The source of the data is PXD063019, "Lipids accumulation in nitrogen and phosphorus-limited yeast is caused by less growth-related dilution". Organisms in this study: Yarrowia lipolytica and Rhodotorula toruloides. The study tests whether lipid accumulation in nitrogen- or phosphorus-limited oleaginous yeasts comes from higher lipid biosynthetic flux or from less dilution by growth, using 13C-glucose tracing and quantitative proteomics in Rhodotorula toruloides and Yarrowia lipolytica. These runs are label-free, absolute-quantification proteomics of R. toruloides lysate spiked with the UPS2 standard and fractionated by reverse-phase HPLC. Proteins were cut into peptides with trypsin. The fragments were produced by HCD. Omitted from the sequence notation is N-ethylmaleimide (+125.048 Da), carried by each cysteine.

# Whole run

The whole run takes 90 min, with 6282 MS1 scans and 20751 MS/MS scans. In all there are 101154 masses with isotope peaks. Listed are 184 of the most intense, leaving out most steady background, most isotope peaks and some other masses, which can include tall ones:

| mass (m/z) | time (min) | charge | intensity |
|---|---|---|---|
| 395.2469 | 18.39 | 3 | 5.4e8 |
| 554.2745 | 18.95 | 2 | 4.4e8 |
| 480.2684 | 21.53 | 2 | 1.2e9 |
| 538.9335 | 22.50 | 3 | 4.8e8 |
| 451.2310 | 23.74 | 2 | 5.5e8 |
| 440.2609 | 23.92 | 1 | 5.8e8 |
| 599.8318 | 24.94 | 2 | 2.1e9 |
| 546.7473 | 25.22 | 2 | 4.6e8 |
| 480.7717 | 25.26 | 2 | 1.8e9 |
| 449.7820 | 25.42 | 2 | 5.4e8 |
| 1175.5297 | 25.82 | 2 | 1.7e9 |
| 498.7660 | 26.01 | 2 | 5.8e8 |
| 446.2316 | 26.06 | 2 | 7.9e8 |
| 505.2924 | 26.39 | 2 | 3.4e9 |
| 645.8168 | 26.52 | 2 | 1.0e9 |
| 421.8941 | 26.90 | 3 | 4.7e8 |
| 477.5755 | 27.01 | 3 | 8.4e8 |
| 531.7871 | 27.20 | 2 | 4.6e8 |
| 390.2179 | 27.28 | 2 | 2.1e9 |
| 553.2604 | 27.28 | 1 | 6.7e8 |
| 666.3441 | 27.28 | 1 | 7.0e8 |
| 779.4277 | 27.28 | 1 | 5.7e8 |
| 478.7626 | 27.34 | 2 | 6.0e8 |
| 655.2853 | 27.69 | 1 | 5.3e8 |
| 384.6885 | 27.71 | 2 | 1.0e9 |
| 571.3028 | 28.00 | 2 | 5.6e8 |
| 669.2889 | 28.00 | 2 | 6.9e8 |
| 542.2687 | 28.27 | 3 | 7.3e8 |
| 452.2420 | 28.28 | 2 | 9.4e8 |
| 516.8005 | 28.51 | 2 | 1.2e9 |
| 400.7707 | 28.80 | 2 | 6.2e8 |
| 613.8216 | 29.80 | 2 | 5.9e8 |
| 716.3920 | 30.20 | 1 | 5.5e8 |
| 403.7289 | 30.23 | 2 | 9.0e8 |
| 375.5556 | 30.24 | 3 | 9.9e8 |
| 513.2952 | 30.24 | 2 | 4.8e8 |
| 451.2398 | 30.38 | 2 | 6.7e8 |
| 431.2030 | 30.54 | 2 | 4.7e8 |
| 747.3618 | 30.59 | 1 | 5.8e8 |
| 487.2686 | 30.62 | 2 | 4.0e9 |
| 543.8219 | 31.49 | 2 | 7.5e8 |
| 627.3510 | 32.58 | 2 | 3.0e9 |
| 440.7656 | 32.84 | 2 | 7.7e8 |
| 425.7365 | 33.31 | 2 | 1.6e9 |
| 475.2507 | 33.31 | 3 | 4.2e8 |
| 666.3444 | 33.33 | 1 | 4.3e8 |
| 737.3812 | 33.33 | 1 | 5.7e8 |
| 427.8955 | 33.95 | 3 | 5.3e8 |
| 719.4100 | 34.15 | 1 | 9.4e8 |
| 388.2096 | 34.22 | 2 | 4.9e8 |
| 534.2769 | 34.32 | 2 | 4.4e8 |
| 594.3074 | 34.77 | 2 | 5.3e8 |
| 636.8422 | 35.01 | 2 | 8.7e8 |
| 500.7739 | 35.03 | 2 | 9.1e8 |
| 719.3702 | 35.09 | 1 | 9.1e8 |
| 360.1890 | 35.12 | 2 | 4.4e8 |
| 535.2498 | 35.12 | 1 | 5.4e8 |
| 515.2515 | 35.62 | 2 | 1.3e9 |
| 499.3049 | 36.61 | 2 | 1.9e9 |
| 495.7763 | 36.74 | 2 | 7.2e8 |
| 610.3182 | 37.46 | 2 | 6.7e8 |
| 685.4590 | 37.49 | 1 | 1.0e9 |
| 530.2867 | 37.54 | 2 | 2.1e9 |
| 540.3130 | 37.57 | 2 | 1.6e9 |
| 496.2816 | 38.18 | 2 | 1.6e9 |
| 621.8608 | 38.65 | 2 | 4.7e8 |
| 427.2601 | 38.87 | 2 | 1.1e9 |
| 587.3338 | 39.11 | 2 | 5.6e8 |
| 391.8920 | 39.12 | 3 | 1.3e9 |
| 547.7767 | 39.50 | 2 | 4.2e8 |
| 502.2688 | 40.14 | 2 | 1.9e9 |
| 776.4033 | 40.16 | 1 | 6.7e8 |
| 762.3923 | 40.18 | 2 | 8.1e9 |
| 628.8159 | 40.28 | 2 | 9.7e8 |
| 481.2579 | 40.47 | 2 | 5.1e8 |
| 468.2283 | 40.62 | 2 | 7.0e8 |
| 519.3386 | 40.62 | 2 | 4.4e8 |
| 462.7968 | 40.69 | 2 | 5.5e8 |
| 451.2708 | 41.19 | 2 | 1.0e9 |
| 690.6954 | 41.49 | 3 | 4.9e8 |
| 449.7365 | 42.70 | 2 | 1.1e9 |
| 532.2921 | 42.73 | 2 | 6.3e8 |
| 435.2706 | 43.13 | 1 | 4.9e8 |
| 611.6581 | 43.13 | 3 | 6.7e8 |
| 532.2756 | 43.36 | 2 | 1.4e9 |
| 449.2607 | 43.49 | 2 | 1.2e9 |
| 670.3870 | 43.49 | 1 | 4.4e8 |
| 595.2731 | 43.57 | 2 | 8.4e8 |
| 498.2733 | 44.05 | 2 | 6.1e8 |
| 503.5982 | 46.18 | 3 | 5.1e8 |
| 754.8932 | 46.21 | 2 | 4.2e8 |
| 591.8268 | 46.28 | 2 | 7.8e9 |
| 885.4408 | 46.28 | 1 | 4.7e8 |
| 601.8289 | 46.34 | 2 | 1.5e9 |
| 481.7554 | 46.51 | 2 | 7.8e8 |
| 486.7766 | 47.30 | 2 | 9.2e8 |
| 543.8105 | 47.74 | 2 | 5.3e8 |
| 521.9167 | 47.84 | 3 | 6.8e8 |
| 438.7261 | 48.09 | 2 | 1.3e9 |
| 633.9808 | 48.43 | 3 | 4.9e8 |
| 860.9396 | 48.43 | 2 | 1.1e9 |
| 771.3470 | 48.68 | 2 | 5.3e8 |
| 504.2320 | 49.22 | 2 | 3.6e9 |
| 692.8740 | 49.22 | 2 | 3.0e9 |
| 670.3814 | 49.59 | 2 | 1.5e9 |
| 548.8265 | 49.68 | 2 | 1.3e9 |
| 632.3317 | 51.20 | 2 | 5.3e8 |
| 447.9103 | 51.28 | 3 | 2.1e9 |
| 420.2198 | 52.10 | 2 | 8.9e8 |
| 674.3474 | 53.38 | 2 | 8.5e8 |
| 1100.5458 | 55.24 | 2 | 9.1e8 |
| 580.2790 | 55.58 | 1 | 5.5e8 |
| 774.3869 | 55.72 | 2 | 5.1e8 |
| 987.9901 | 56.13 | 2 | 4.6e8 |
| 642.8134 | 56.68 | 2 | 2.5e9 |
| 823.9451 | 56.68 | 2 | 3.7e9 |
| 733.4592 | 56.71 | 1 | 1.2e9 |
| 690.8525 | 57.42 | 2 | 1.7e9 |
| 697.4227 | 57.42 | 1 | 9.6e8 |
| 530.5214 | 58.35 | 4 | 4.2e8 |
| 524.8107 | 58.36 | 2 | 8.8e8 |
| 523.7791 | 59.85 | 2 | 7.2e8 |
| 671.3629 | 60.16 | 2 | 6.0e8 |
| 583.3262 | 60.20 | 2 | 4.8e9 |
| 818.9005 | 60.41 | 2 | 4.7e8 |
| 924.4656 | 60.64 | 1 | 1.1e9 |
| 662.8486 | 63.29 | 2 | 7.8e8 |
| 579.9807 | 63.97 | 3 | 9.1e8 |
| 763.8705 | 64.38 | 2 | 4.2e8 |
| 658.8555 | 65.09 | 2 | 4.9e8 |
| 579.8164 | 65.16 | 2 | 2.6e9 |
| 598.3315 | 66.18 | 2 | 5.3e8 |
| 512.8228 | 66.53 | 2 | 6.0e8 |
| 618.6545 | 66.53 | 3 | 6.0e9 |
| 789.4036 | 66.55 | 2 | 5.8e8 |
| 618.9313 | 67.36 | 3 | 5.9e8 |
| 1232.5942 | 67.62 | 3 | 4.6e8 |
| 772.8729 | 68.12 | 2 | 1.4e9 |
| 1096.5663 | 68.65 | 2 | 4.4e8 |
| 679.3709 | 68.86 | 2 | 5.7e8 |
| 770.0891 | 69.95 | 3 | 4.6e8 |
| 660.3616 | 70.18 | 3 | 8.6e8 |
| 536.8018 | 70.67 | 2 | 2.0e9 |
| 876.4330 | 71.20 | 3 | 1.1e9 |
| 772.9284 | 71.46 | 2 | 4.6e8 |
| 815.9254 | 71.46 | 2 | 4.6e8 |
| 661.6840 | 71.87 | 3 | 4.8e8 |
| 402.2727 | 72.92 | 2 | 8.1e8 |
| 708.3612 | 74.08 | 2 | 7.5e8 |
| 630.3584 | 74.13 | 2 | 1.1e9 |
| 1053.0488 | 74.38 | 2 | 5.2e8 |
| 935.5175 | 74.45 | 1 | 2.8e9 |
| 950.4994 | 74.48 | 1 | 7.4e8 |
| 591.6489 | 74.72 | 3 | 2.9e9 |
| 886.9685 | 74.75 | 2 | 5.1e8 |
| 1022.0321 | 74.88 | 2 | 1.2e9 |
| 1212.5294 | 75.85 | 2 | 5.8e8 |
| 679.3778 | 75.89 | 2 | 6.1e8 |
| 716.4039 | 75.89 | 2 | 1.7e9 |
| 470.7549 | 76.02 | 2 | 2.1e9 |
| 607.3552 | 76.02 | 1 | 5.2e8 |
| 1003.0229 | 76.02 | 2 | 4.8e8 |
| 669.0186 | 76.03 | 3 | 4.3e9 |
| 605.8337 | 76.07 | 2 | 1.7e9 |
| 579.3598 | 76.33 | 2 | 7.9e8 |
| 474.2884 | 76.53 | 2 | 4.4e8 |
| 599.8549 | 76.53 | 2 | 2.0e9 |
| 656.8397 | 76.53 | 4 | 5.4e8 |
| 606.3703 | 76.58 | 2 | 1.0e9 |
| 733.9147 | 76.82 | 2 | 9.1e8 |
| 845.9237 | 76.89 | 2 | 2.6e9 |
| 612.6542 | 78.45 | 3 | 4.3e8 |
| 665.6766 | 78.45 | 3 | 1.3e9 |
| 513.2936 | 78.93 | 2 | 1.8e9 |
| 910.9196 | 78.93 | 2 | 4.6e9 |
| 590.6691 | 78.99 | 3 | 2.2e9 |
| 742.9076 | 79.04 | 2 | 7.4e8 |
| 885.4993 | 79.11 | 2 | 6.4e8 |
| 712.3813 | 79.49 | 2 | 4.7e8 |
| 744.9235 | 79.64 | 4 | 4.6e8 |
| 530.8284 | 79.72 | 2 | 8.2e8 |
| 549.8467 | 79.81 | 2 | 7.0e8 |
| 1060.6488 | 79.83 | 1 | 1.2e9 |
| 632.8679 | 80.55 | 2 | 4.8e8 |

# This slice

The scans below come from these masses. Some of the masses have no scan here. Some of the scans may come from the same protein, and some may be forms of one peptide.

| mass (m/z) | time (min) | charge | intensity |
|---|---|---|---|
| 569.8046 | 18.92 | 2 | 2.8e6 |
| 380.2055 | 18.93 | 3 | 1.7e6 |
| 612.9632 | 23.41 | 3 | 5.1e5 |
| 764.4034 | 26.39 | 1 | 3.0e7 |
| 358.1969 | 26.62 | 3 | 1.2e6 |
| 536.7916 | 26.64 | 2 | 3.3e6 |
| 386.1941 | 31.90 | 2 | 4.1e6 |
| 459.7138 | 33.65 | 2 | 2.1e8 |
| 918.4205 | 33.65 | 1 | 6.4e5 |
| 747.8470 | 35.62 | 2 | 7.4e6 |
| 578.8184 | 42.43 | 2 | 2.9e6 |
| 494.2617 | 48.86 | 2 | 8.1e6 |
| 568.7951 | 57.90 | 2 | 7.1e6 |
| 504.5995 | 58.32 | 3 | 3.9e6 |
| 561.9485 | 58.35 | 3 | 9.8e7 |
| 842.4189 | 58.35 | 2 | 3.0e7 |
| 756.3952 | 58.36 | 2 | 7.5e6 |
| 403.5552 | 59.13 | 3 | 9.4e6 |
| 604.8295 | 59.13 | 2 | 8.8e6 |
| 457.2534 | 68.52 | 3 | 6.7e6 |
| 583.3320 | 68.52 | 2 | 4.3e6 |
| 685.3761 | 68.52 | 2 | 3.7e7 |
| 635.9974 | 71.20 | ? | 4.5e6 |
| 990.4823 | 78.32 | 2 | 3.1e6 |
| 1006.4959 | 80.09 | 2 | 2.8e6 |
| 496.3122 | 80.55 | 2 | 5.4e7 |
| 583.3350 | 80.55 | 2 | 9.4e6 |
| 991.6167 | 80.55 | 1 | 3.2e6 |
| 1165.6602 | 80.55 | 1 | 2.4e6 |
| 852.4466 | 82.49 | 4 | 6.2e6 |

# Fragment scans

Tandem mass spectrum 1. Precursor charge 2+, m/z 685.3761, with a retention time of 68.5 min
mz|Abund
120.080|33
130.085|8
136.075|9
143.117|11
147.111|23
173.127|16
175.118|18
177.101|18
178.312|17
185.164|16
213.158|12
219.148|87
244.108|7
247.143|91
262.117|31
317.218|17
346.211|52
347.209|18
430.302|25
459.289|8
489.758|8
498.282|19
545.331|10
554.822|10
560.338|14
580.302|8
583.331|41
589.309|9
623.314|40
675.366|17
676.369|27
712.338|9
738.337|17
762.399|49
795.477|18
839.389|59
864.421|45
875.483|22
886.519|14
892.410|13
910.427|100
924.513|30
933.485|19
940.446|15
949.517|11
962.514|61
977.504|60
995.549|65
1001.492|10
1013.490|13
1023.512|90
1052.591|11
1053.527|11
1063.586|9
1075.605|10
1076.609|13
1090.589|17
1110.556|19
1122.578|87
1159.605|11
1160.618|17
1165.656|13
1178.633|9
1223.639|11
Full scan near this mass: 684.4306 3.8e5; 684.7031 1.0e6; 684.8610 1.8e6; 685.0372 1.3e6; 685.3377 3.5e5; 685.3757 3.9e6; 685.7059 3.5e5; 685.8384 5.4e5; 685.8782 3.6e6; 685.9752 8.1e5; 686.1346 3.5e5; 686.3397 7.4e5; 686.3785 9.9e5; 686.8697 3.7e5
Peak labels: 995.549 [y9], 583.331 [y11(2+)], 120.080 [immonium F], 262.117 [b3], 924.513 [y8], 676.369 [precursor-H2O(2+)], 430.302 [y4], 147.111 [y1], 498.282 [y9(2+)], 1110.556 [b11], 177.101 [a2], 795.477 [y7], 317.218 [y3], 940.446 [b9], 1165.656 [y11], 1223.639 [b12], 1053.527 [b10], 554.822 [y10(2+)], 545.331 [y5], 712.338 [b7], 130.085 [y1-NH3], 489.758 [y9-NH3(2+)], 244.108 [b3-H2O]
Likeliest peptide: GFGIAEHIDLGIK
P(correct): 99%
Runners-up: none close

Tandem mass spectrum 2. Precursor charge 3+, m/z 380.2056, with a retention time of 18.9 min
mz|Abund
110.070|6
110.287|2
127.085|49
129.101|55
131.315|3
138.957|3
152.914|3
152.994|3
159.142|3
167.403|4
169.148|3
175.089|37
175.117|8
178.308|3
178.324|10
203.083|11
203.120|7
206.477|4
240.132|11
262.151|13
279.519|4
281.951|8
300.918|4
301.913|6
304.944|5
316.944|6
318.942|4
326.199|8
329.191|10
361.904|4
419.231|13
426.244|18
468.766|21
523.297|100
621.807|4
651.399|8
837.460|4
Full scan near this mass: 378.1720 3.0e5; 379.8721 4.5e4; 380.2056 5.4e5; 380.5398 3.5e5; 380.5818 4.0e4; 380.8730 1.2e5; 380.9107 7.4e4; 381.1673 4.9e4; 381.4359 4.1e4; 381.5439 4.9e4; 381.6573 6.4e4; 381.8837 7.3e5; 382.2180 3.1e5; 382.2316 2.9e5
Peak labels: 523.297 [y5], 175.089 [a2], 468.766 [y9(2+)], 426.244 [y4], 419.231 [y8(2+)], 262.151 [y5(2+)], 203.083 [b2], 329.191 [y3], 326.199 [y6(2+)], 175.117 [y1], 651.399 [y6], 837.460 [y8]
Likeliest peptide: AMVGEKPPPGR
P(correct): 99%
Runners-up: none close

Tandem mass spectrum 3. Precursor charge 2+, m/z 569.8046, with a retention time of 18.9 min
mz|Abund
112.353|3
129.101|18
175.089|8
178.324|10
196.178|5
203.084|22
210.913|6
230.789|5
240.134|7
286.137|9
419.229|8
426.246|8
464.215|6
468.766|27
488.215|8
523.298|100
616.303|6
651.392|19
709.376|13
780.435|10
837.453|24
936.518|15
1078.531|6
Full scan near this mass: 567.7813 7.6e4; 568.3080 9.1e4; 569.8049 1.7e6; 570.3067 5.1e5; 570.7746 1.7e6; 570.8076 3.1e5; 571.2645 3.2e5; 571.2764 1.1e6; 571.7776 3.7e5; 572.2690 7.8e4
The same neutral mass as scan 2, in a different charge state and at about the same time. The peaks in common include that scan's b2, y4, y5, y6, y8, y8(2+) and y9(2+).
Peak labels: 523.298 [y5], 468.766 [y9(2+)], 837.453 [y8], 203.084 [b2], 651.392 [y6], 936.518 [y9], 780.435 [y7], 286.137 [internal VGE], 175.089 [a2], 426.246 [y4], 419.229 [y8(2+)], 488.215 [b5], 616.303 [b6]
Likeliest peptide: AMVGEKPPPGR
P(correct): 99%
Runners-up: none close

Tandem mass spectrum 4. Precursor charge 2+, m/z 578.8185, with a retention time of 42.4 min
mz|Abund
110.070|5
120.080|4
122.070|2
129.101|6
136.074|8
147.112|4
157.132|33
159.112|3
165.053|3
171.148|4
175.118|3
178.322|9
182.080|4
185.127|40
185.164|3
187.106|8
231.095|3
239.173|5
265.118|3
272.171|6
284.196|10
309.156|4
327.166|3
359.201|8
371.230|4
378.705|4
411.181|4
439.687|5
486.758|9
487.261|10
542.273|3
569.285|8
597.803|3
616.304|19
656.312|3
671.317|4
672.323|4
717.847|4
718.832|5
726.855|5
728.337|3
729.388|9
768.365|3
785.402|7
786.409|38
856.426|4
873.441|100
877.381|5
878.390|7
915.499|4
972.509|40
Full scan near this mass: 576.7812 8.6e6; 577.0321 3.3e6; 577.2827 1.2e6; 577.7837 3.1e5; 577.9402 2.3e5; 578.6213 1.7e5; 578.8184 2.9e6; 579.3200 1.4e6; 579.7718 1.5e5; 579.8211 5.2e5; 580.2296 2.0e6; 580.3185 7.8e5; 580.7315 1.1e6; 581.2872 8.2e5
Peak labels: 873.441 [y8], 972.509 [y9], 185.127 [b2], 786.409 [y7], 157.132 [a2], 616.304 [y5], 487.261 [y4], 284.196 [b3], 729.388 [y6], 486.758 [y9(2+)], 187.106 [internal VS], 359.201 [y3], 272.171 [y2], 371.230 [b4], 175.118 [y1], 159.112 [internal VS-CO]
Likeliest peptide: ALVSGLEQSPR
P(correct): 99%
Runners-up: none close

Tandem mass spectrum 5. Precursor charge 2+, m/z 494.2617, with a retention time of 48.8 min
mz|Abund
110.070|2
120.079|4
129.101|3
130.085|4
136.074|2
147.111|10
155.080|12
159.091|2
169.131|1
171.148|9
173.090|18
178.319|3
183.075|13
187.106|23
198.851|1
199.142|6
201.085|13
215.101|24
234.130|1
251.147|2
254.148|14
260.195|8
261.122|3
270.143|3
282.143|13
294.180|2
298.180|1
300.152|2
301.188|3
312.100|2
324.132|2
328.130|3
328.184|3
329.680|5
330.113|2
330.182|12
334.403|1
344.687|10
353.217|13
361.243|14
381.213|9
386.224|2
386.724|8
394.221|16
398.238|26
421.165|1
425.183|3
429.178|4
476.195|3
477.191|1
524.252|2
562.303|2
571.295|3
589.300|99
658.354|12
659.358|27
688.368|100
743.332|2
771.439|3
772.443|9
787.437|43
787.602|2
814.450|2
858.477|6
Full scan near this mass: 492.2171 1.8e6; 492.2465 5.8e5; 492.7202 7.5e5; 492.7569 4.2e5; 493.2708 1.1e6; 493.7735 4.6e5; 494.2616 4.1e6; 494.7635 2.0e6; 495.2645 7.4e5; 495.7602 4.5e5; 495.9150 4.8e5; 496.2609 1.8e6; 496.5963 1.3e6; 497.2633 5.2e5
Peak labels: 688.368 [y5], 589.300 [y4], 787.437 [y6], 173.090 [a2], 394.221 [y6(2+)], 361.243 [y3], 183.075 [b2-H2O], 201.085 [b2], 282.143 [b3-H2O], 147.111 [y1], 344.687 [y5(2+)], 381.213 [b4-H2O], 171.148 [internal VV-CO], 260.195 [y2], 199.142 [internal VV], 858.477 [y7], 130.085 [y1-NH3], 429.178 [internal VCT], 129.101 [y1-H2O], 328.130 [internal VC], 571.295 [y4-H2O], 330.113 [internal CT], 300.152 [b3], 312.100 [internal CT-H2O]
Likeliest peptide: EAVVCTLK
P(correct): 99%
Runners-up: none close

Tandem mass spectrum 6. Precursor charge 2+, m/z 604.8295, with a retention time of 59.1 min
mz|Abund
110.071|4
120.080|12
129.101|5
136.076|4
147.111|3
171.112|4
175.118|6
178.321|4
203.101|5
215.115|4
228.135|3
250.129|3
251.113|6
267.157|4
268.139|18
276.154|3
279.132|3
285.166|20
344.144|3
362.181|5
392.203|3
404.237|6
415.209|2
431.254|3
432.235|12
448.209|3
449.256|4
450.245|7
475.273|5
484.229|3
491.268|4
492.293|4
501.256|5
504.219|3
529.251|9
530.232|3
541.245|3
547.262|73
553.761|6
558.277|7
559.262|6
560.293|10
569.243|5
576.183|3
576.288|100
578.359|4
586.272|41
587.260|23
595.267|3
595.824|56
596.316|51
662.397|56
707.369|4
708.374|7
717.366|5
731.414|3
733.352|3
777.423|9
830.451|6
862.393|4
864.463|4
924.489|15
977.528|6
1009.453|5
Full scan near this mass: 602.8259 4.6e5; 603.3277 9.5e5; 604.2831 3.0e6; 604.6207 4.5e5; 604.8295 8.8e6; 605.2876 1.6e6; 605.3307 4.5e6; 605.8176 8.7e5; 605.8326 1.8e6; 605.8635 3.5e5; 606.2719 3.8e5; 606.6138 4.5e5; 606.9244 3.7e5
Peak labels: 547.262 [b4], 595.824 [precursor-H2O(2+)], 662.397 [y6], 596.316 [precursor-NH3(2+)], 586.272 [b5-H2O], 587.260 [b5-NH3], 285.166 [b2], 268.139 [b2-NH3], 924.489 [y8], 432.235 [b3], 120.080 [immonium F], 777.423 [y7], 529.251 [b4-H2O], 830.451 [b7], 404.237 [a3], 175.118 [y1], 977.528 [b8], 717.366 [b6], 362.181 [y3-NH3], 492.293 [y4], 171.112 [internal GI], 267.157 [b2-H2O], 215.115 [y2-NH3], 530.232 [b4-NH3], 415.209 [b3-NH3]
Likeliest peptide: QRFDGILFGR
P(correct): 99%
Runners-up: none close

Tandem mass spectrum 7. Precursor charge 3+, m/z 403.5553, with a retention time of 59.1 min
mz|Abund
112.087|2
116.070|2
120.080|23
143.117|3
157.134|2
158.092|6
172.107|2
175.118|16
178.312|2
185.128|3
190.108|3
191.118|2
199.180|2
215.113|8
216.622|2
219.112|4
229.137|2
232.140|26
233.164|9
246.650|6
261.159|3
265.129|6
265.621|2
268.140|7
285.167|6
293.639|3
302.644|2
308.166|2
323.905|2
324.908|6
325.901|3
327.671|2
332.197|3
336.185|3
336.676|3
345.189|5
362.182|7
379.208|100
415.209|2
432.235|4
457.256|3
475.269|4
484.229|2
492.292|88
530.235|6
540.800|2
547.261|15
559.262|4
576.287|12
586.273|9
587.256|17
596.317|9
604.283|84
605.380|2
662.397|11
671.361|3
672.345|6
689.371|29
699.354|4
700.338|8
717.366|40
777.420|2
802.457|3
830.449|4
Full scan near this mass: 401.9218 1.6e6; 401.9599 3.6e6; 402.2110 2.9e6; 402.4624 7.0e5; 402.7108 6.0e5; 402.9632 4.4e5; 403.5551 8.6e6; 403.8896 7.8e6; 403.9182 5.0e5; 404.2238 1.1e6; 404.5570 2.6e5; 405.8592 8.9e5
Same neutral mass as scan 6, at another charge and at about the same time. The peaks in common include scan 6's b3, b4, b6, b7, y1, y4, y6 and y7.
Peak labels: 379.208 [y3], 492.292 [y4], 604.283 [b5], 717.366 [b6], 689.371 [a6], 232.140 [y2], 120.080 [immonium F], 587.256 [b5-NH3], 175.118 [y1], 547.261 [b4], 576.287 [a5], 662.397 [y6], 233.164 [internal LF-CO], 586.273 [b5-H2O], 700.338 [b6-NH3], 215.113 [y2-NH3], 362.182 [y3-NH3], 268.140 [b2-NH3], 530.235 [b4-NH3], 246.650 [y4(2+)], 285.167 [b2], 158.092 [y1-NH3], 265.129 [b4-H2O(2+)], 475.269 [y4-NH3], 830.449 [b7], 432.235 [b3], 699.354 [b6-H2O], 802.457 [a7], 190.108 [y3(2+)], 261.159 [internal LF], 293.639 [b5-H2O(2+)], 605.380 [y5], 302.644 [b5(2+)], 265.621 [b4-NH3(2+)], 415.209 [b3-NH3], 216.622 [b3(2+)], 777.420 [y7], 112.087 [immonium R-NH3], 540.800 [y9(2+)]
Likeliest peptide: QRFDGILFGR
P(correct): 99%
Runners-up: none close

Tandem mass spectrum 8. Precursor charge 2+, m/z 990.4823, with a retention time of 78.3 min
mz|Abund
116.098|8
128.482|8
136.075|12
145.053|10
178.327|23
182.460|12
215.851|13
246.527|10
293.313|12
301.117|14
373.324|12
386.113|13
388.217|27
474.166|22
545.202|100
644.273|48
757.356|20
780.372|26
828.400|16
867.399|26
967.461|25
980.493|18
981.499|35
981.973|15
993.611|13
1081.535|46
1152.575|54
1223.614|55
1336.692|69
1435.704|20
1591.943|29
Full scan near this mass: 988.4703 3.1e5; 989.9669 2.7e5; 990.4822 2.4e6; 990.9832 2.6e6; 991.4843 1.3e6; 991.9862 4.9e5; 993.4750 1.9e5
Peak labels: 545.202 [b5], 1336.692 [y12], 1223.614 [y11], 1152.575 [y10], 644.273 [b6], 1081.535 [y9], 867.399 [y7], 780.372 [y6], 474.166 [b4], 757.356 [b7], 980.493 [y8], 828.400 [b8], 981.973 [precursor-NH3(2+)]
Likeliest peptide: [Acetyl]-MDANAVLAATLSPNHQER
P(correct): 99%
Runners-up: none close

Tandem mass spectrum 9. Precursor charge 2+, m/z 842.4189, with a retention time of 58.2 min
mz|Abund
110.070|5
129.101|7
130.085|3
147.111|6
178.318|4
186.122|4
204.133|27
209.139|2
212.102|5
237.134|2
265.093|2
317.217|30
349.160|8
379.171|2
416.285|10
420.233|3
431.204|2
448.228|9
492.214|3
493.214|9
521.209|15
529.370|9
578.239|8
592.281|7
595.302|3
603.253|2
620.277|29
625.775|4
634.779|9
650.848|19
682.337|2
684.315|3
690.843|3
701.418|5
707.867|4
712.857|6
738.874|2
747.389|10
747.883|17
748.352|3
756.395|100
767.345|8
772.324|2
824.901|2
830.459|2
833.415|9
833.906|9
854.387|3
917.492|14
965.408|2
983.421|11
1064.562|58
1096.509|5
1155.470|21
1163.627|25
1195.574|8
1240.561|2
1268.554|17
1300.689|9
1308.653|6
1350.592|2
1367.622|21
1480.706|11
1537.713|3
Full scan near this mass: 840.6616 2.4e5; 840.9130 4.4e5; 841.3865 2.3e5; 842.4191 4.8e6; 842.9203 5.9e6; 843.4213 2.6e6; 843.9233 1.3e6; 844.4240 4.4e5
Peak labels: 756.395 [y14(2+)], 1064.562 [y10], 317.217 [y3], 620.277 [b6], 204.133 [y2], 1163.627 [y11], 1367.622 [b13], 1155.470 [b11], 650.848 [y12(2+)], 747.883 [y14-NH3(2+)], 1268.554 [b12], 521.209 [b5], 917.492 [y9], 1480.706 [b14], 983.421 [b9], 747.389 [y14-H2O(2+)], 416.285 [y4], 833.906 [precursor-NH3(2+)], 634.779 [b12(2+)], 493.214 [a5], 529.370 [y5], 833.415 [precursor-H2O(2+)], 448.228 [internal PNHV], 1300.689 [y12], 349.160 [internal PNH], 767.345 [b7], 578.239 [b11(2+)], 129.101 [y1-H2O], 592.281 [a6], 147.111 [y1], 701.418 [y7], 212.102 [internal PN], 110.070 [immonium H], 707.867 [y13(2+)], 186.122 [y2-H2O], 625.775 [b12-H2O(2+)], 684.315 [b13(2+)], 595.302 [internal PNHVF], 1537.713 [b15], 492.214 [b9(2+)], 130.085 [y1-NH3], 830.459 [y8], 603.253 [b6-NH3], 237.134 [internal HV], 965.408 [b9-H2O], 1350.592 [b13-NH3], 209.139 [internal HV-CO], 1240.561 [a12]
Likeliest peptide: GDPNHVFSEGDIVLGK
P(correct): 99%
Runners-up: none close

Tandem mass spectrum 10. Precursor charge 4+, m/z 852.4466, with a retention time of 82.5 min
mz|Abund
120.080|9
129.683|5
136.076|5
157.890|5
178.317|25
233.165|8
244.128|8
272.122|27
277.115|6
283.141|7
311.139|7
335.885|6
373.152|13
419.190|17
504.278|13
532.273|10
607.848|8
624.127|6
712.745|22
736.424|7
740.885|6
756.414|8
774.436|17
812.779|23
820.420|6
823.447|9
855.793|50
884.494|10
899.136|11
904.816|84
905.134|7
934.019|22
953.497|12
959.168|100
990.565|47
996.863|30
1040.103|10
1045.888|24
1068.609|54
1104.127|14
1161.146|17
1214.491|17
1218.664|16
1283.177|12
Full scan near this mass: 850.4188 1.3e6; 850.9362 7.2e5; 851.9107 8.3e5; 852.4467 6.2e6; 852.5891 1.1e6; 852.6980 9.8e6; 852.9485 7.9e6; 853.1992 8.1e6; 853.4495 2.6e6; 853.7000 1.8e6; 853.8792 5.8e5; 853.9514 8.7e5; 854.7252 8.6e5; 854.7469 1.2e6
Peak labels: -
Likeliest peptide: unknown

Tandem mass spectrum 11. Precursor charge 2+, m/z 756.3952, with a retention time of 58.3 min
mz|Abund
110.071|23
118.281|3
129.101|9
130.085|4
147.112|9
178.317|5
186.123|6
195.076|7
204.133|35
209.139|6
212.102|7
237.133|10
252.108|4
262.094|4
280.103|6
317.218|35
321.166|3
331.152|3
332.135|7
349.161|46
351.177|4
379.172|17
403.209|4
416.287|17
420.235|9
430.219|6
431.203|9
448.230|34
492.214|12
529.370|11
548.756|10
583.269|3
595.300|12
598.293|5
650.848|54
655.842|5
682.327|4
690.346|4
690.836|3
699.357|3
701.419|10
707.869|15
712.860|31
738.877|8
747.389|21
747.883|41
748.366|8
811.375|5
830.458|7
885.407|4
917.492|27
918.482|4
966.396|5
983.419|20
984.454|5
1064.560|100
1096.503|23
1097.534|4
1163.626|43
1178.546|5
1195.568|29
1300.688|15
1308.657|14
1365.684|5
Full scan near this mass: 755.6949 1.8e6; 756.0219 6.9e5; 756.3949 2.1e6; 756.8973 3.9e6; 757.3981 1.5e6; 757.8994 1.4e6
Against scan 9, this peptide measures about 172.05 Da lighter. The two peak together, so the shorter may have broken off the longer in the ion source. The peaks in common include that scan's y7, y8, y9, y10, y11, y12, y12(2+) and y13(2+). Moved by the same mass: that scan's b5 to 349.161 (b3 here), b6 to 448.230 (b4 here), b7 to 595.300 (b5 here), b9 to 811.375 (b7 here), b11 to 983.419 (b9 here).
Peak labels: 1064.560 [y10], 650.848 [y12(2+)], 349.161 [b3], 1163.626 [y11], 747.883 [precursor-NH3(2+)], 204.133 [y2], 317.218 [y3], 448.230 [b4], 1195.568 [b11], 917.492 [y9], 110.071 [immonium H], 1096.503 [b10], 747.389 [precursor-H2O(2+)], 983.419 [b9], 416.287 [y4], 707.869 [y13(2+)], 1300.688 [y12], 1308.657 [b12], 595.300 [b5], 492.214 [b9(2+)], 529.370 [y5], 548.756 [b10(2+)], 701.419 [y7], 237.133 [internal HV], 147.112 [y1], 431.203 [b4-NH3], 420.235 [a4], 129.101 [y1-H2O], 195.076 [b2-NH3], 830.458 [y8], 332.135 [b3-NH3], 212.102 [b2], 186.123 [y2-H2O], 209.139 [internal HV-CO], 430.219 [b4-H2O], 811.375 [b7], 966.396 [b9-NH3], 1365.684 [b13], 1178.546 [b11-NH3], 598.293 [b11(2+)], 682.327 [b6], 252.108 [internal NH], 130.085 [y1-NH3], 351.177 [internal NHV], 699.357 [y13-NH3(2+)], 331.152 [b3-H2O], 321.166 [a3]
Likeliest peptide: PNHVFSEGDIVLGK
P(correct): 99%
Runners-up: none close

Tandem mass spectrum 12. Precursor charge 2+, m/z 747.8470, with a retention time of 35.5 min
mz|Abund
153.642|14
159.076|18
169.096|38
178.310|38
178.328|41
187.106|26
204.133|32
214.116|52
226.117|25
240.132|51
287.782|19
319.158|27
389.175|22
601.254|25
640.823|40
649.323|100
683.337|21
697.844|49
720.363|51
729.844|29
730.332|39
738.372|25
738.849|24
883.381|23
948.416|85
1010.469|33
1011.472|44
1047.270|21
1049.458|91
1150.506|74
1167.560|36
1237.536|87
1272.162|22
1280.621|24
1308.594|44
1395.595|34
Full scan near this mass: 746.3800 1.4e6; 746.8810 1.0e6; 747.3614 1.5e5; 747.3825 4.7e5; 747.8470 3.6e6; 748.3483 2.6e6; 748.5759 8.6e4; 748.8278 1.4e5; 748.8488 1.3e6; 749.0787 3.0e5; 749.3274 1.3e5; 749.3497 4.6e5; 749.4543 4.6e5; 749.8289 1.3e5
Peak labels: 649.323 [y5], 1049.458 [y8], 1237.536 [y10], 948.416 [y7], 1150.506 [y9], 720.363 [y6], 240.132 [b3-H2O], 169.096 [b2-H2O], 1395.595 [y12], 187.106 [b2], 389.175 [internal PYQ], 159.076 [internal SA]
Likeliest peptide: VSASTTCAPYQNK
P(correct): 99%
Runners-up: none close

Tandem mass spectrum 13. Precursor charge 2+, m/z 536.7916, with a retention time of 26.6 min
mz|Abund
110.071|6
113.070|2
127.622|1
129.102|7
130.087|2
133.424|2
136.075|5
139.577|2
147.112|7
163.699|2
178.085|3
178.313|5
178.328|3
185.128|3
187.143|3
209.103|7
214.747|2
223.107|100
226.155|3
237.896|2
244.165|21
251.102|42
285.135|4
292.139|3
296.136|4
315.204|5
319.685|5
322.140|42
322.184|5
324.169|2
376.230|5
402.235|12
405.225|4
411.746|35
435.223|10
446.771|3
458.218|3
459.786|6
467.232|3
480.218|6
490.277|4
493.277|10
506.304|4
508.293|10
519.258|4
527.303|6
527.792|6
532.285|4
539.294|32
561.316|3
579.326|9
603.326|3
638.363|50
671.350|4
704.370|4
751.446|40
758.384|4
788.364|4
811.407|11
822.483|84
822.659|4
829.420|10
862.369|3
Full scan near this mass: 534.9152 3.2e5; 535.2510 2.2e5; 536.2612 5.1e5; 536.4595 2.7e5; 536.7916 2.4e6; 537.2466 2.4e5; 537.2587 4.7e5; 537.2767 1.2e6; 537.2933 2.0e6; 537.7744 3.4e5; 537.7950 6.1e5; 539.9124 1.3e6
Peak labels: 223.107 [a2], 822.483 [y8], 638.363 [y6], 251.102 [b2], 322.140 [b3], 751.446 [y7], 411.746 [y8(2+)], 539.294 [y5], 244.165 [y2], 402.235 [y4], 811.407 [b8-H2O], 435.223 [b4], 829.420 [b8], 493.277 [y9(2+)], 129.102 [y1-H2O], 147.112 [y1], 527.792 [precursor-H2O(2+)], 110.071 [immonium H], 136.075 [immonium Y], 319.685 [y6(2+)], 376.230 [y7(2+)], 315.204 [y3], 296.136 [internal HSA], 758.384 [b7], 671.350 [b6], 185.128 [internal AL], 226.155 [y2-H2O], 324.169 [internal VHS], 130.087 [y1-NH3]
Likeliest peptide: SYALVHSAPK
P(correct): 99%
Runners-up: none close

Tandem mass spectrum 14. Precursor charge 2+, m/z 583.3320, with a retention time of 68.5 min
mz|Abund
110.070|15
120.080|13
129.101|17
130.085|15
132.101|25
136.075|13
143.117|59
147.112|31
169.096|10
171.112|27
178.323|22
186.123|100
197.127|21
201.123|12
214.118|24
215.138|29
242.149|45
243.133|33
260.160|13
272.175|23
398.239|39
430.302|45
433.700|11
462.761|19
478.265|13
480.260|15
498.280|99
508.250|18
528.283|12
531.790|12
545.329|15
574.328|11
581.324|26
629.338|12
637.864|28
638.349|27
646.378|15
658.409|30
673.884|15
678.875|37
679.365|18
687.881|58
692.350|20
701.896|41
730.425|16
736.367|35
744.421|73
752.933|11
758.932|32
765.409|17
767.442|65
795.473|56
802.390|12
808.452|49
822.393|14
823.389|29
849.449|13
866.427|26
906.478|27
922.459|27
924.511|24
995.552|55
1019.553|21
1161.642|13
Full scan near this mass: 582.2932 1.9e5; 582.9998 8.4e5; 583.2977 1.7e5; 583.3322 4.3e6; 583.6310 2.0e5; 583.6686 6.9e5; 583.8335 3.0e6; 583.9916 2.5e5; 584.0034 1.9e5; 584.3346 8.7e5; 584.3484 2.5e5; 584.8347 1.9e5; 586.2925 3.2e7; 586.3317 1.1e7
Against scan 1, this peptide measures about 204.09 Da lighter. The two peak together, so the shorter may have broken off the longer in the ion source. Shared peaks include that scan's y1, y4, y5, y7, y8, y9 and y9(2+). Shifted by that mass: that scan's b7 to 508.250 (b5 here), b9 to 736.367 (b7 here), b10 to 849.449 (b8 here), b11 to 906.478 (b9 here), b12 to 1019.553 (b10 here).
Peak labels: 498.280 [y9(2+)], 143.117 [a2], 795.473 [y7], 995.552 [y9], 430.302 [y4], 242.149 [b3], 398.239 [y7(2+)], 736.367 [b7], 147.112 [y1], 658.409 [y6], 906.478 [b9], 171.112 [b2], 924.511 [y8], 1019.553 [b10], 462.761 [y8(2+)], 508.250 [b5], 129.101 [y1-H2O], 110.070 [immonium H], 545.329 [y5], 130.085 [y1-NH3], 849.449 [b8], 574.328 [precursor-H2O(2+)]
Likeliest peptide: GIAEHIDLGIK
P(correct): 99%
Runners-up: none close

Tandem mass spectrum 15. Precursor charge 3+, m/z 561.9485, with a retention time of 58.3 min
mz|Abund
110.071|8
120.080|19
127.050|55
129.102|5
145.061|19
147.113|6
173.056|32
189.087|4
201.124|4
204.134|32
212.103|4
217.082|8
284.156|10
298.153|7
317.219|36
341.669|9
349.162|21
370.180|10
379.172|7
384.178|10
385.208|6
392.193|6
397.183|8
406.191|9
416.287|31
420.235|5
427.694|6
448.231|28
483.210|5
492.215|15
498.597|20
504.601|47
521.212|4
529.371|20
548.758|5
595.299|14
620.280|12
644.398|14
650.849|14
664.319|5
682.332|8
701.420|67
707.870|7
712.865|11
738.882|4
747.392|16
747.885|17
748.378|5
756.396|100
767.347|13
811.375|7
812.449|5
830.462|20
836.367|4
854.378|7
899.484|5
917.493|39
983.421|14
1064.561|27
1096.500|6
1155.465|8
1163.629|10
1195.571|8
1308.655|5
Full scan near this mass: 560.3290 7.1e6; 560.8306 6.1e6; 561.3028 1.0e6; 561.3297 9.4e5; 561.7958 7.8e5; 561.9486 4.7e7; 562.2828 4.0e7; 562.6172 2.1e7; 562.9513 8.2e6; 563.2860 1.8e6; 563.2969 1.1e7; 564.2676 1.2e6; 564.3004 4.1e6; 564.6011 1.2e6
Same neutral mass as scan 9, in a different charge state and at about the same time. Shared peaks include scan 9's y7, y8, y9, y10, y11, y12(2+), y13(2+) and y14(2+).
Peak labels: 756.396 [y14(2+)], 701.420 [y7], 504.601 [y14(3+)], 917.493 [y9], 317.219 [y3], 173.056 [b2], 204.134 [y2], 416.287 [y4], 448.231 [internal PNHV], 1064.561 [y10], 349.162 [internal PNH], 529.371 [y5], 830.462 [y8], 145.061 [a2], 120.080 [immonium F], 747.885 [y14-NH3(2+)], 747.392 [y14-H2O(2+)], 492.215 [b9(2+)], 983.421 [b9], 650.849 [y12(2+)], 595.299 [internal PNHVF], 644.398 [y6], 767.347 [b7], 620.280 [b6], 1163.629 [y11], 384.178 [b7(2+)], 1155.465 [b11], 217.082 [internal SE], 682.332 [internal PNHVFS], 110.071 [immonium H], 707.870 [y13(2+)], 854.378 [b8], 427.694 [b8(2+)], 385.208 [internal GDIV], 147.113 [y1], 129.102 [y1-H2O], 483.210 [b9-H2O(2+)], 812.449 [y8-H2O], 899.484 [y9-H2O], 836.367 [b8-H2O], 189.087 [internal SE-CO], 212.103 [internal PN], 521.212 [b5]
Likeliest peptide: GDPNHVFSEGDIVLGK
P(correct): 99%
Runners-up: none close

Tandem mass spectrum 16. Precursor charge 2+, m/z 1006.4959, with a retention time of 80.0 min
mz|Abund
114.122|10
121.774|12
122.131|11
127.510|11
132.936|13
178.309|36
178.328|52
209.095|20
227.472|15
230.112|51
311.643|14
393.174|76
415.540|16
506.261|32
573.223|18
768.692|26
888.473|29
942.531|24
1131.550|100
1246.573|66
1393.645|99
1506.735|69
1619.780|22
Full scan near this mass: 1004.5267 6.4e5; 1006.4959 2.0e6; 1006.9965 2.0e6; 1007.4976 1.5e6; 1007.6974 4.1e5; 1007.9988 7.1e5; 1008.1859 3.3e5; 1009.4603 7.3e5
Peak labels: 1131.550 [y11], 1393.645 [y13], 393.174 [b3], 1506.735 [y14], 1246.573 [y12], 230.112 [b2], 506.261 [b4], 888.473 [y8]
Likeliest peptide: TQYILFDGGEGTWGQIAR
P(correct): 90%
Runners-up: none close

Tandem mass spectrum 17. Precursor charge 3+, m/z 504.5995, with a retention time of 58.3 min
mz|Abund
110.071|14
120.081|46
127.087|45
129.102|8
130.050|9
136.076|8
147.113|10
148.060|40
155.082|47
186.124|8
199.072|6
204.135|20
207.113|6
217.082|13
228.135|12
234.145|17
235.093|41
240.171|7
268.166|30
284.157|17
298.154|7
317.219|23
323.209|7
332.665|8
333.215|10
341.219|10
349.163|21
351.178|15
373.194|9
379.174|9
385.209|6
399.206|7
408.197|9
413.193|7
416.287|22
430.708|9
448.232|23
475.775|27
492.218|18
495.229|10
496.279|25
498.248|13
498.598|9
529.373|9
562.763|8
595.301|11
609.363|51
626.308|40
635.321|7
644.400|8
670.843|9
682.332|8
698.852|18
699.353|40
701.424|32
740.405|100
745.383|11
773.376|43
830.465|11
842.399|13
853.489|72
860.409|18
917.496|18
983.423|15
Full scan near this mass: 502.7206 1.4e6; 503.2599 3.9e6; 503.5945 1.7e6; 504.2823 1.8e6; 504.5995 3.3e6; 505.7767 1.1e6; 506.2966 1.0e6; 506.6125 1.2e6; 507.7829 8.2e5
Same neutral mass as scan 11, at another charge and at about the same time. Recurring here: scan 11's y1, y2, y3, y4, y5, y7, y8 and y9.
Peak labels: 120.081 [immonium F], 699.353 [y13-NH3(2+)], 701.424 [y7], 317.219 [y3], 448.232 [b4], 416.287 [y4], 349.163 [b3], 204.135 [y2], 917.496 [y9], 492.218 [b9(2+)], 983.423 [b9], 351.178 [internal NHV], 110.071 [immonium H], 498.248 [internal NHVF], 830.465 [y8], 595.301 [b5], 147.113 [y1], 529.373 [y5], 498.598 [precursor-H2O(3+)], 129.102 [y1-H2O], 682.332 [b6], 644.400 [y6], 332.665 [b6-H2O(2+)], 186.124 [y2-H2O], 298.154 [b5(2+)], 385.209 [internal GDIV]
Likeliest peptide: PNHVFSEGDIVLGK
P(correct): 99%
Runners-up: none close

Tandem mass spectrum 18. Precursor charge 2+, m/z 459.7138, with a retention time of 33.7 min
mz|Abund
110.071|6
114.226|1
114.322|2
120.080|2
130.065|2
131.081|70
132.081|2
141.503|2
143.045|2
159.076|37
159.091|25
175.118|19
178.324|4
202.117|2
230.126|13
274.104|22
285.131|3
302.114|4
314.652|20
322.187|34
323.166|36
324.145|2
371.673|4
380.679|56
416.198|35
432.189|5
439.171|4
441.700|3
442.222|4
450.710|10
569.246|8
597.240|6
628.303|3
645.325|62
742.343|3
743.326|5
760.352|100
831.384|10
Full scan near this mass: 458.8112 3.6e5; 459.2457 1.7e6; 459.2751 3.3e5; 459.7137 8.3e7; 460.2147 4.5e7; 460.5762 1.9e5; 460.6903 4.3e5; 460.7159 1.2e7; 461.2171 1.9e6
Peak labels: 760.352 [y5], 131.081 [a2], 645.325 [y4], 380.679 [y5(2+)], 159.076 [b2], 323.166 [y4(2+)], 416.198 [y6(2+)], 322.187 [y2], 159.091 [immonium W], 274.104 [b3], 314.652 [y4-NH3(2+)], 175.118 [y1], 450.710 [precursor-H2O(2+)], 831.384 [y6], 569.246 [a5], 597.240 [b5], 110.071 [immonium H], 743.326 [y5-NH3], 442.222 [y3-NH3], 302.114 [internal DW], 439.171 [internal DWH], 371.673 [y5-H2O(2+)], 742.343 [y5-H2O], 628.303 [y4-NH3], 324.145 [internal WH], 120.080 [immonium F]
Likeliest peptide: SADWHFR
P(correct): 98%
Runners-up: none close

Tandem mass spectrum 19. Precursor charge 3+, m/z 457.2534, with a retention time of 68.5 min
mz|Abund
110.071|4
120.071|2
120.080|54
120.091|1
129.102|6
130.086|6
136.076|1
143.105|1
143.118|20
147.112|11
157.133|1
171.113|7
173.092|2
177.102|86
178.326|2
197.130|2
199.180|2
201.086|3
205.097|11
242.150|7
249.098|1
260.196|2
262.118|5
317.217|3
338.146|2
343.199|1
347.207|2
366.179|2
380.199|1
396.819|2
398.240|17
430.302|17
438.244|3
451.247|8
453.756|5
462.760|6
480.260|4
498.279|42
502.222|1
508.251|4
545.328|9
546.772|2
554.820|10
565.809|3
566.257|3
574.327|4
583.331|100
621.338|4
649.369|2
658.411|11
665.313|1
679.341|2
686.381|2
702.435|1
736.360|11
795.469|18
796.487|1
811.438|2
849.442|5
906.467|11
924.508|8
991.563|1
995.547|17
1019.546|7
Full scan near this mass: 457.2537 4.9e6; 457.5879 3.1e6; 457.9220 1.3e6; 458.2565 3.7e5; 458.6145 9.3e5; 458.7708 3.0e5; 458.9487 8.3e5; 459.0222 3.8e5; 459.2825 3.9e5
Same neutral mass as scan 1, in a different charge state and at about the same time. Shared peaks include scan 1's y4, y5, y7, y8, y9, y9(2+), y10(2+) and y11(2+).
Peak labels: 583.331 [y11(2+)], 177.102 [a2], 120.080 [immonium F], 498.279 [y9(2+)], 143.118 [internal GI-CO], 795.469 [y7], 995.547 [y9], 430.302 [y4], 398.240 [y7(2+)], 658.411 [y6], 147.112 [y1], 205.097 [b2], 554.820 [y10(2+)], 545.328 [y5], 924.508 [y8], 451.247 [precursor-H2O(3+)], 242.150 [internal GIA], 171.113 [internal GI], 130.086 [y1-NH3], 462.760 [y8(2+)], 129.102 [y1-H2O], 453.756 [y8-H2O(2+)], 262.118 [b3], 574.327 [y11-H2O(2+)], 110.071 [immonium H], 317.217 [y3], 438.244 [y12(3+)], 201.086 [internal AE], 338.146 [internal AEH], 260.196 [y2], 173.092 [internal AE-CO], 546.772 [b11-H2O(2+)], 366.179 [internal HID]
Likeliest peptide: GFGIAEHIDLGIK
P(correct): 99%
Runners-up: none close

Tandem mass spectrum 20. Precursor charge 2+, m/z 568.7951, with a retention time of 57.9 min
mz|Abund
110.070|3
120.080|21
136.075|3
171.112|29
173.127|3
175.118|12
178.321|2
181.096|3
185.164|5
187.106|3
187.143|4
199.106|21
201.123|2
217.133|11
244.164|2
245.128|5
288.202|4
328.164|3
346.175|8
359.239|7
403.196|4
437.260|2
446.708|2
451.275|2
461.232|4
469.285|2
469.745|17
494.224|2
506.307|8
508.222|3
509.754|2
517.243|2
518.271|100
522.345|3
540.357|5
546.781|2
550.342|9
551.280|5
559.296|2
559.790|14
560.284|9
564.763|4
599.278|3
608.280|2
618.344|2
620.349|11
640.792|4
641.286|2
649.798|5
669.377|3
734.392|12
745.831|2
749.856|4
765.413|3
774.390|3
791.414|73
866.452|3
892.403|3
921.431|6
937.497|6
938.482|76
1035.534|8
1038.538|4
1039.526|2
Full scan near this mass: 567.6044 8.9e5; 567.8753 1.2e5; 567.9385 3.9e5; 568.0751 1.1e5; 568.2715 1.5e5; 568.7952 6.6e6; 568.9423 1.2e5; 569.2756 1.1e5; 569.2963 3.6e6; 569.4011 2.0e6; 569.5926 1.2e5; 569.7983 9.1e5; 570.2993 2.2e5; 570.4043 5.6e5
Peak labels: 518.271 [y9(2+)], 938.482 [y8], 791.414 [y7], 171.112 [a2], 199.106 [b2], 120.080 [immonium F], 469.745 [y8(2+)], 559.790 [precursor-H2O(2+)], 734.392 [y6], 175.118 [y1], 620.349 [y5], 217.133 [internal PF-CO], 560.284 [precursor-NH3(2+)], 346.175 [b3], 506.307 [y4], 1035.534 [y9], 359.239 [y3], 245.128 [internal PF], 461.232 [y8-NH3(2+)], 288.202 [y2], 403.196 [b4], 328.164 [b3-H2O], 774.390 [y7-NH3], 181.096 [b2-H2O], 509.754 [y9-NH3(2+)], 517.243 [b5]
Likeliest peptide: TPFGNNFALR
P(correct): 99%
Runners-up: none close

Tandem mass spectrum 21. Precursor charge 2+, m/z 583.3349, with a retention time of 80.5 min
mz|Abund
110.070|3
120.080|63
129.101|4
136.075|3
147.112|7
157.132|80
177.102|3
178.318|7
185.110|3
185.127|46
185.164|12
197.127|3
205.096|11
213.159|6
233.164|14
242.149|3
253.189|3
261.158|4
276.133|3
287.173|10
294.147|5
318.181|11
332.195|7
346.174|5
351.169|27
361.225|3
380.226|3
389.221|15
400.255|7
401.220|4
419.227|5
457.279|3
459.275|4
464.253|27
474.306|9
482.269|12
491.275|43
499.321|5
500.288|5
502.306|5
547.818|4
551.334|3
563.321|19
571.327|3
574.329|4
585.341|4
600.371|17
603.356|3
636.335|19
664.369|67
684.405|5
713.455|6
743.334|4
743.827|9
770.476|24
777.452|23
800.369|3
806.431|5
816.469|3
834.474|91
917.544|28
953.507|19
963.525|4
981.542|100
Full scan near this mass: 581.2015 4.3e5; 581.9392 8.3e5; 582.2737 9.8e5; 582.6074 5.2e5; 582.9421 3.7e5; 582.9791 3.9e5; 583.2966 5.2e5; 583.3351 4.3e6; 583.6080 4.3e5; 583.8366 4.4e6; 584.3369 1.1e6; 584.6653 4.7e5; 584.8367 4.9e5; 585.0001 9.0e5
Peak labels: 981.542 [y9], 834.474 [y8], 157.132 [a2], 664.369 [y6], 120.080 [immonium F], 185.127 [b2], 491.275 [y9(2+)], 917.544 [y9-CH4SO], 351.169 [y3], 464.253 [y4], 770.476 [y8-CH4SO], 777.452 [y7], 563.321 [y5], 600.371 [y6-CH4SO], 389.221 [b4], 233.164 [internal LF-CO], 482.269 [y9-H2O(2+)], 185.164 [internal VL-CO], 318.181 [internal LFG], 205.096 [internal FG], 287.173 [y3-CH4SO], 474.306 [a5], 332.195 [b3], 400.255 [y4-CH4SO], 147.112 [y1], 713.455 [y7-CH4SO], 213.159 [internal VL], 419.227 [internal FGLT], 684.405 [b7-H2O], 499.321 [y5-CH4SO], 502.306 [b5], 294.147 [y2], 129.101 [y1-H2O], 261.158 [internal LF], 585.341 [b6-H2O], 459.275 [y9-CH4SO(2+)], 963.525 [y9-H2O], 547.818 [y10(2+)], 574.329 [precursor-H2O(2+)], 551.334 [precursor-CH4SO(2+)], 177.102 [internal FG-CO], 361.225 [a4], 380.226 [y7-H2O(2+)], 816.469 [y8-H2O]
Likeliest peptide: ALFGLTVLGM[Oxidation]K
P(correct): 99%
Runners-up: none close

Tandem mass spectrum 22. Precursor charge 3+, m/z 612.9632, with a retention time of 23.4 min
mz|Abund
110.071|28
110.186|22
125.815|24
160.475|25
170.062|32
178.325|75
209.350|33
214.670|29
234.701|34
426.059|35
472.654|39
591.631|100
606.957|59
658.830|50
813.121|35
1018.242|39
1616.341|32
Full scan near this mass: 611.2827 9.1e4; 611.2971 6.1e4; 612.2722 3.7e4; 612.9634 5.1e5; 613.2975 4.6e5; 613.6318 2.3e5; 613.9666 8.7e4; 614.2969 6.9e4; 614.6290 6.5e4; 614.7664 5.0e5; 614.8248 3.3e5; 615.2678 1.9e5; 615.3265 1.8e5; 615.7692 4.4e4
Peak labels: -
Likeliest peptide: none found

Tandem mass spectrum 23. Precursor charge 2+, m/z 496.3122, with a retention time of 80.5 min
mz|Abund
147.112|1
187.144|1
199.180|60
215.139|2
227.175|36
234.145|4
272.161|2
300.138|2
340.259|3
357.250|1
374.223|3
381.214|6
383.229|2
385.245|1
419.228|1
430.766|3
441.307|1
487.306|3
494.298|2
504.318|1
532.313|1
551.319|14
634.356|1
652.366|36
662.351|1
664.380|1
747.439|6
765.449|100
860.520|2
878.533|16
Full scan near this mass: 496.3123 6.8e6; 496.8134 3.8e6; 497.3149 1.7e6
Peak labels: 765.449 [y7], 199.180 [a2], 227.175 [b2], 652.366 [y6], 878.533 [y8], 551.319 [y5], 747.439 [y7-H2O], 381.214 [y3], 234.145 [y2], 430.766 [y8-H2O(2+)], 374.223 [y7-H2O(2+)], 487.306 [precursor-H2O(2+)], 340.259 [b3], 215.139 [internal LT], 383.229 [y7(2+)], 494.298 [y4], 860.520 [y8-H2O], 272.161 [internal LTG], 441.307 [b4], 419.228 [internal TGLF], 187.144 [internal LT-CO], 634.356 [y6-H2O], 385.245 [internal LLTG], 147.112 [y1]
Likeliest peptide: LLLTGLFSK
P(correct): 99%
Runners-up: none close

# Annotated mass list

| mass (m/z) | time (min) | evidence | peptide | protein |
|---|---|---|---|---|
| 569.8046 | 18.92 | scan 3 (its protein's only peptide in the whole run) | AMVGEKPPPGR | H/ACA ribonucleoprotein complex non-core subunit NAF1 (A0A061AN71) (rests on one peptide) |
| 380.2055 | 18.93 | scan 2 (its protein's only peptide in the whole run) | AMVGEKPPPGR | H/ACA ribonucleoprotein complex non-core subunit NAF1 (A0A061AN71) (rests on one peptide) |
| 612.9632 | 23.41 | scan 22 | unknown | - |
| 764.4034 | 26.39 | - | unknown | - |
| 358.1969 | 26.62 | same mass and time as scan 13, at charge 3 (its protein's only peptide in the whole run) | SYALVHSAPK | Alpha/Beta hydrolase fold (A0A2T0AJC6) (rests on one peptide) |
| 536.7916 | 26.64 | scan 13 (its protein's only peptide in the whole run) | SYALVHSAPK | Alpha/Beta hydrolase fold (A0A2T0AJC6) (rests on one peptide) |
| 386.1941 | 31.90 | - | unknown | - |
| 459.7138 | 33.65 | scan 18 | SADWHFR | Importin-95 (A0A2S9ZZB5) |
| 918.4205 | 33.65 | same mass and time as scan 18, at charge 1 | SADWHFR | Importin-95 (A0A2S9ZZB5) |
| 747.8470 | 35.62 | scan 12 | VSASTTCAPYQNK | FGENESH: predicted gene_6.509 protein (A0A0K3CKI8) |
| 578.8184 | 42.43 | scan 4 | ALVSGLEQSPR | Importin-95 (A0A2S9ZZB5) |
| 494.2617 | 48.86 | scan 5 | EAVVCTLK | FGENESH: predicted gene_6.509 protein (A0A0K3CKI8) |
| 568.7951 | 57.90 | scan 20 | TPFGNNFALR | ribonuclease Z (A0A2T0A267) |
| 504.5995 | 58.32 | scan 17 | PNHVFSEGDIVLGK | BY PROTMAP: gi|472586535|gb|EMS24054.1| PWWP domain contaning protein [Rhodosporidium toruloides NP11] gi|647397938|emb|CDR41385.1| RHTO0S06e01376g1_1 [Rhodosporidium toruloides] (A0A0K3C8S0) |
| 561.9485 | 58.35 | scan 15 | GDPNHVFSEGDIVLGK | BY PROTMAP: gi|472586535|gb|EMS24054.1| PWWP domain contaning protein [Rhodosporidium toruloides NP11] gi|647397938|emb|CDR41385.1| RHTO0S06e01376g1_1 [Rhodosporidium toruloides] (A0A0K3C8S0) |
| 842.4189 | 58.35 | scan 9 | GDPNHVFSEGDIVLGK | BY PROTMAP: gi|472586535|gb|EMS24054.1| PWWP domain contaning protein [Rhodosporidium toruloides NP11] gi|647397938|emb|CDR41385.1| RHTO0S06e01376g1_1 [Rhodosporidium toruloides] (A0A0K3C8S0) |
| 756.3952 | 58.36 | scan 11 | PNHVFSEGDIVLGK | BY PROTMAP: gi|472586535|gb|EMS24054.1| PWWP domain contaning protein [Rhodosporidium toruloides NP11] gi|647397938|emb|CDR41385.1| RHTO0S06e01376g1_1 [Rhodosporidium toruloides] (A0A0K3C8S0) |
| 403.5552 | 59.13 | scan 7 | QRFDGILFGR | Ribosomal protein L5 domain-containing protein (A0A2T0A4C1) |
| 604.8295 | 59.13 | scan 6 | QRFDGILFGR | Ribosomal protein L5 domain-containing protein (A0A2T0A4C1) |
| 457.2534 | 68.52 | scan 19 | GFGIAEHIDLGIK | Ribosomal protein L5 domain-containing protein (A0A2T0A4C1) |
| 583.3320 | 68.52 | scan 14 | GIAEHIDLGIK | Ribosomal protein L5 domain-containing protein (A0A2T0A4C1) |
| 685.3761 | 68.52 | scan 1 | GFGIAEHIDLGIK | Ribosomal protein L5 domain-containing protein (A0A2T0A4C1) |
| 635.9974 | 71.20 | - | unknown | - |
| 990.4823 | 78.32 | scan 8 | [Acetyl]-MDANAVLAATLSPNHQER | Importin-95 (A0A2S9ZZB5) |
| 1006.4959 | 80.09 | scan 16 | TQYILFDGGEGTWGQIAR | ribonuclease Z (A0A2T0A267) |
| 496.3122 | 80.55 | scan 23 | LLLTGLFSK | FGENESH: predicted gene_6.509 protein (A0A0K3CKI8) |
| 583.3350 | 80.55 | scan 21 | ALFGLTVLGM[Oxidation]K | Importin-95 (A0A2S9ZZB5) |
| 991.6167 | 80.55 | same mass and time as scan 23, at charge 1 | LLLTGLFSK | FGENESH: predicted gene_6.509 protein (A0A0K3CKI8) |
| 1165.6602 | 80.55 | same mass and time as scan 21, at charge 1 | ALFGLTVLGM[Oxidation]K | Importin-95 (A0A2S9ZZB5) |
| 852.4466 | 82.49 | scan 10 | unknown | - |

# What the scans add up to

- Scans 1, 6, 7, 14 and 19: 3 peptides of Ribosomal protein L5 domain-containing protein (AAT19DRAFT_16754, A0A2T0A4C1). These scans cover residues 106-118 and 168-177 of its 177 residues.
- Scans 4, 8, 18 and 21: 4 peptides of Importin-95 (AAT19DRAFT_10624, A0A2S9ZZB5). These scans cover residues 1-18, 259-269, 377-383 and 455-465 of its 865 residues.
- Scans 5, 12 and 23: 3 peptides of FGENESH: predicted gene_6.509 protein (FGENESH: predicted gene_6.509, A0A0K3CKI8). These scans cover residues 1528-1557 of its 1557 residues.
- Scans 9, 11, 15 and 17: 2 peptides of BY PROTMAP: gi|472586535|gb|EMS24054.1| PWWP domain contaning protein [Rhodosporidium toruloides NP11] gi|647397938|emb|CDR41385.1| RHTO0S06e01376g1_1 [Rhodosporidium toruloides] (FGENESH: predicted gene_2.57, A0A0K3C8S0). These scans cover residues 13-28 of its 384 residues.
- Scans 16 and 20: 2 peptides of ribonuclease Z (AAT19DRAFT_9446, A0A2T0A267). These scans cover residues 528-537 and 643-660 of its 954 residues.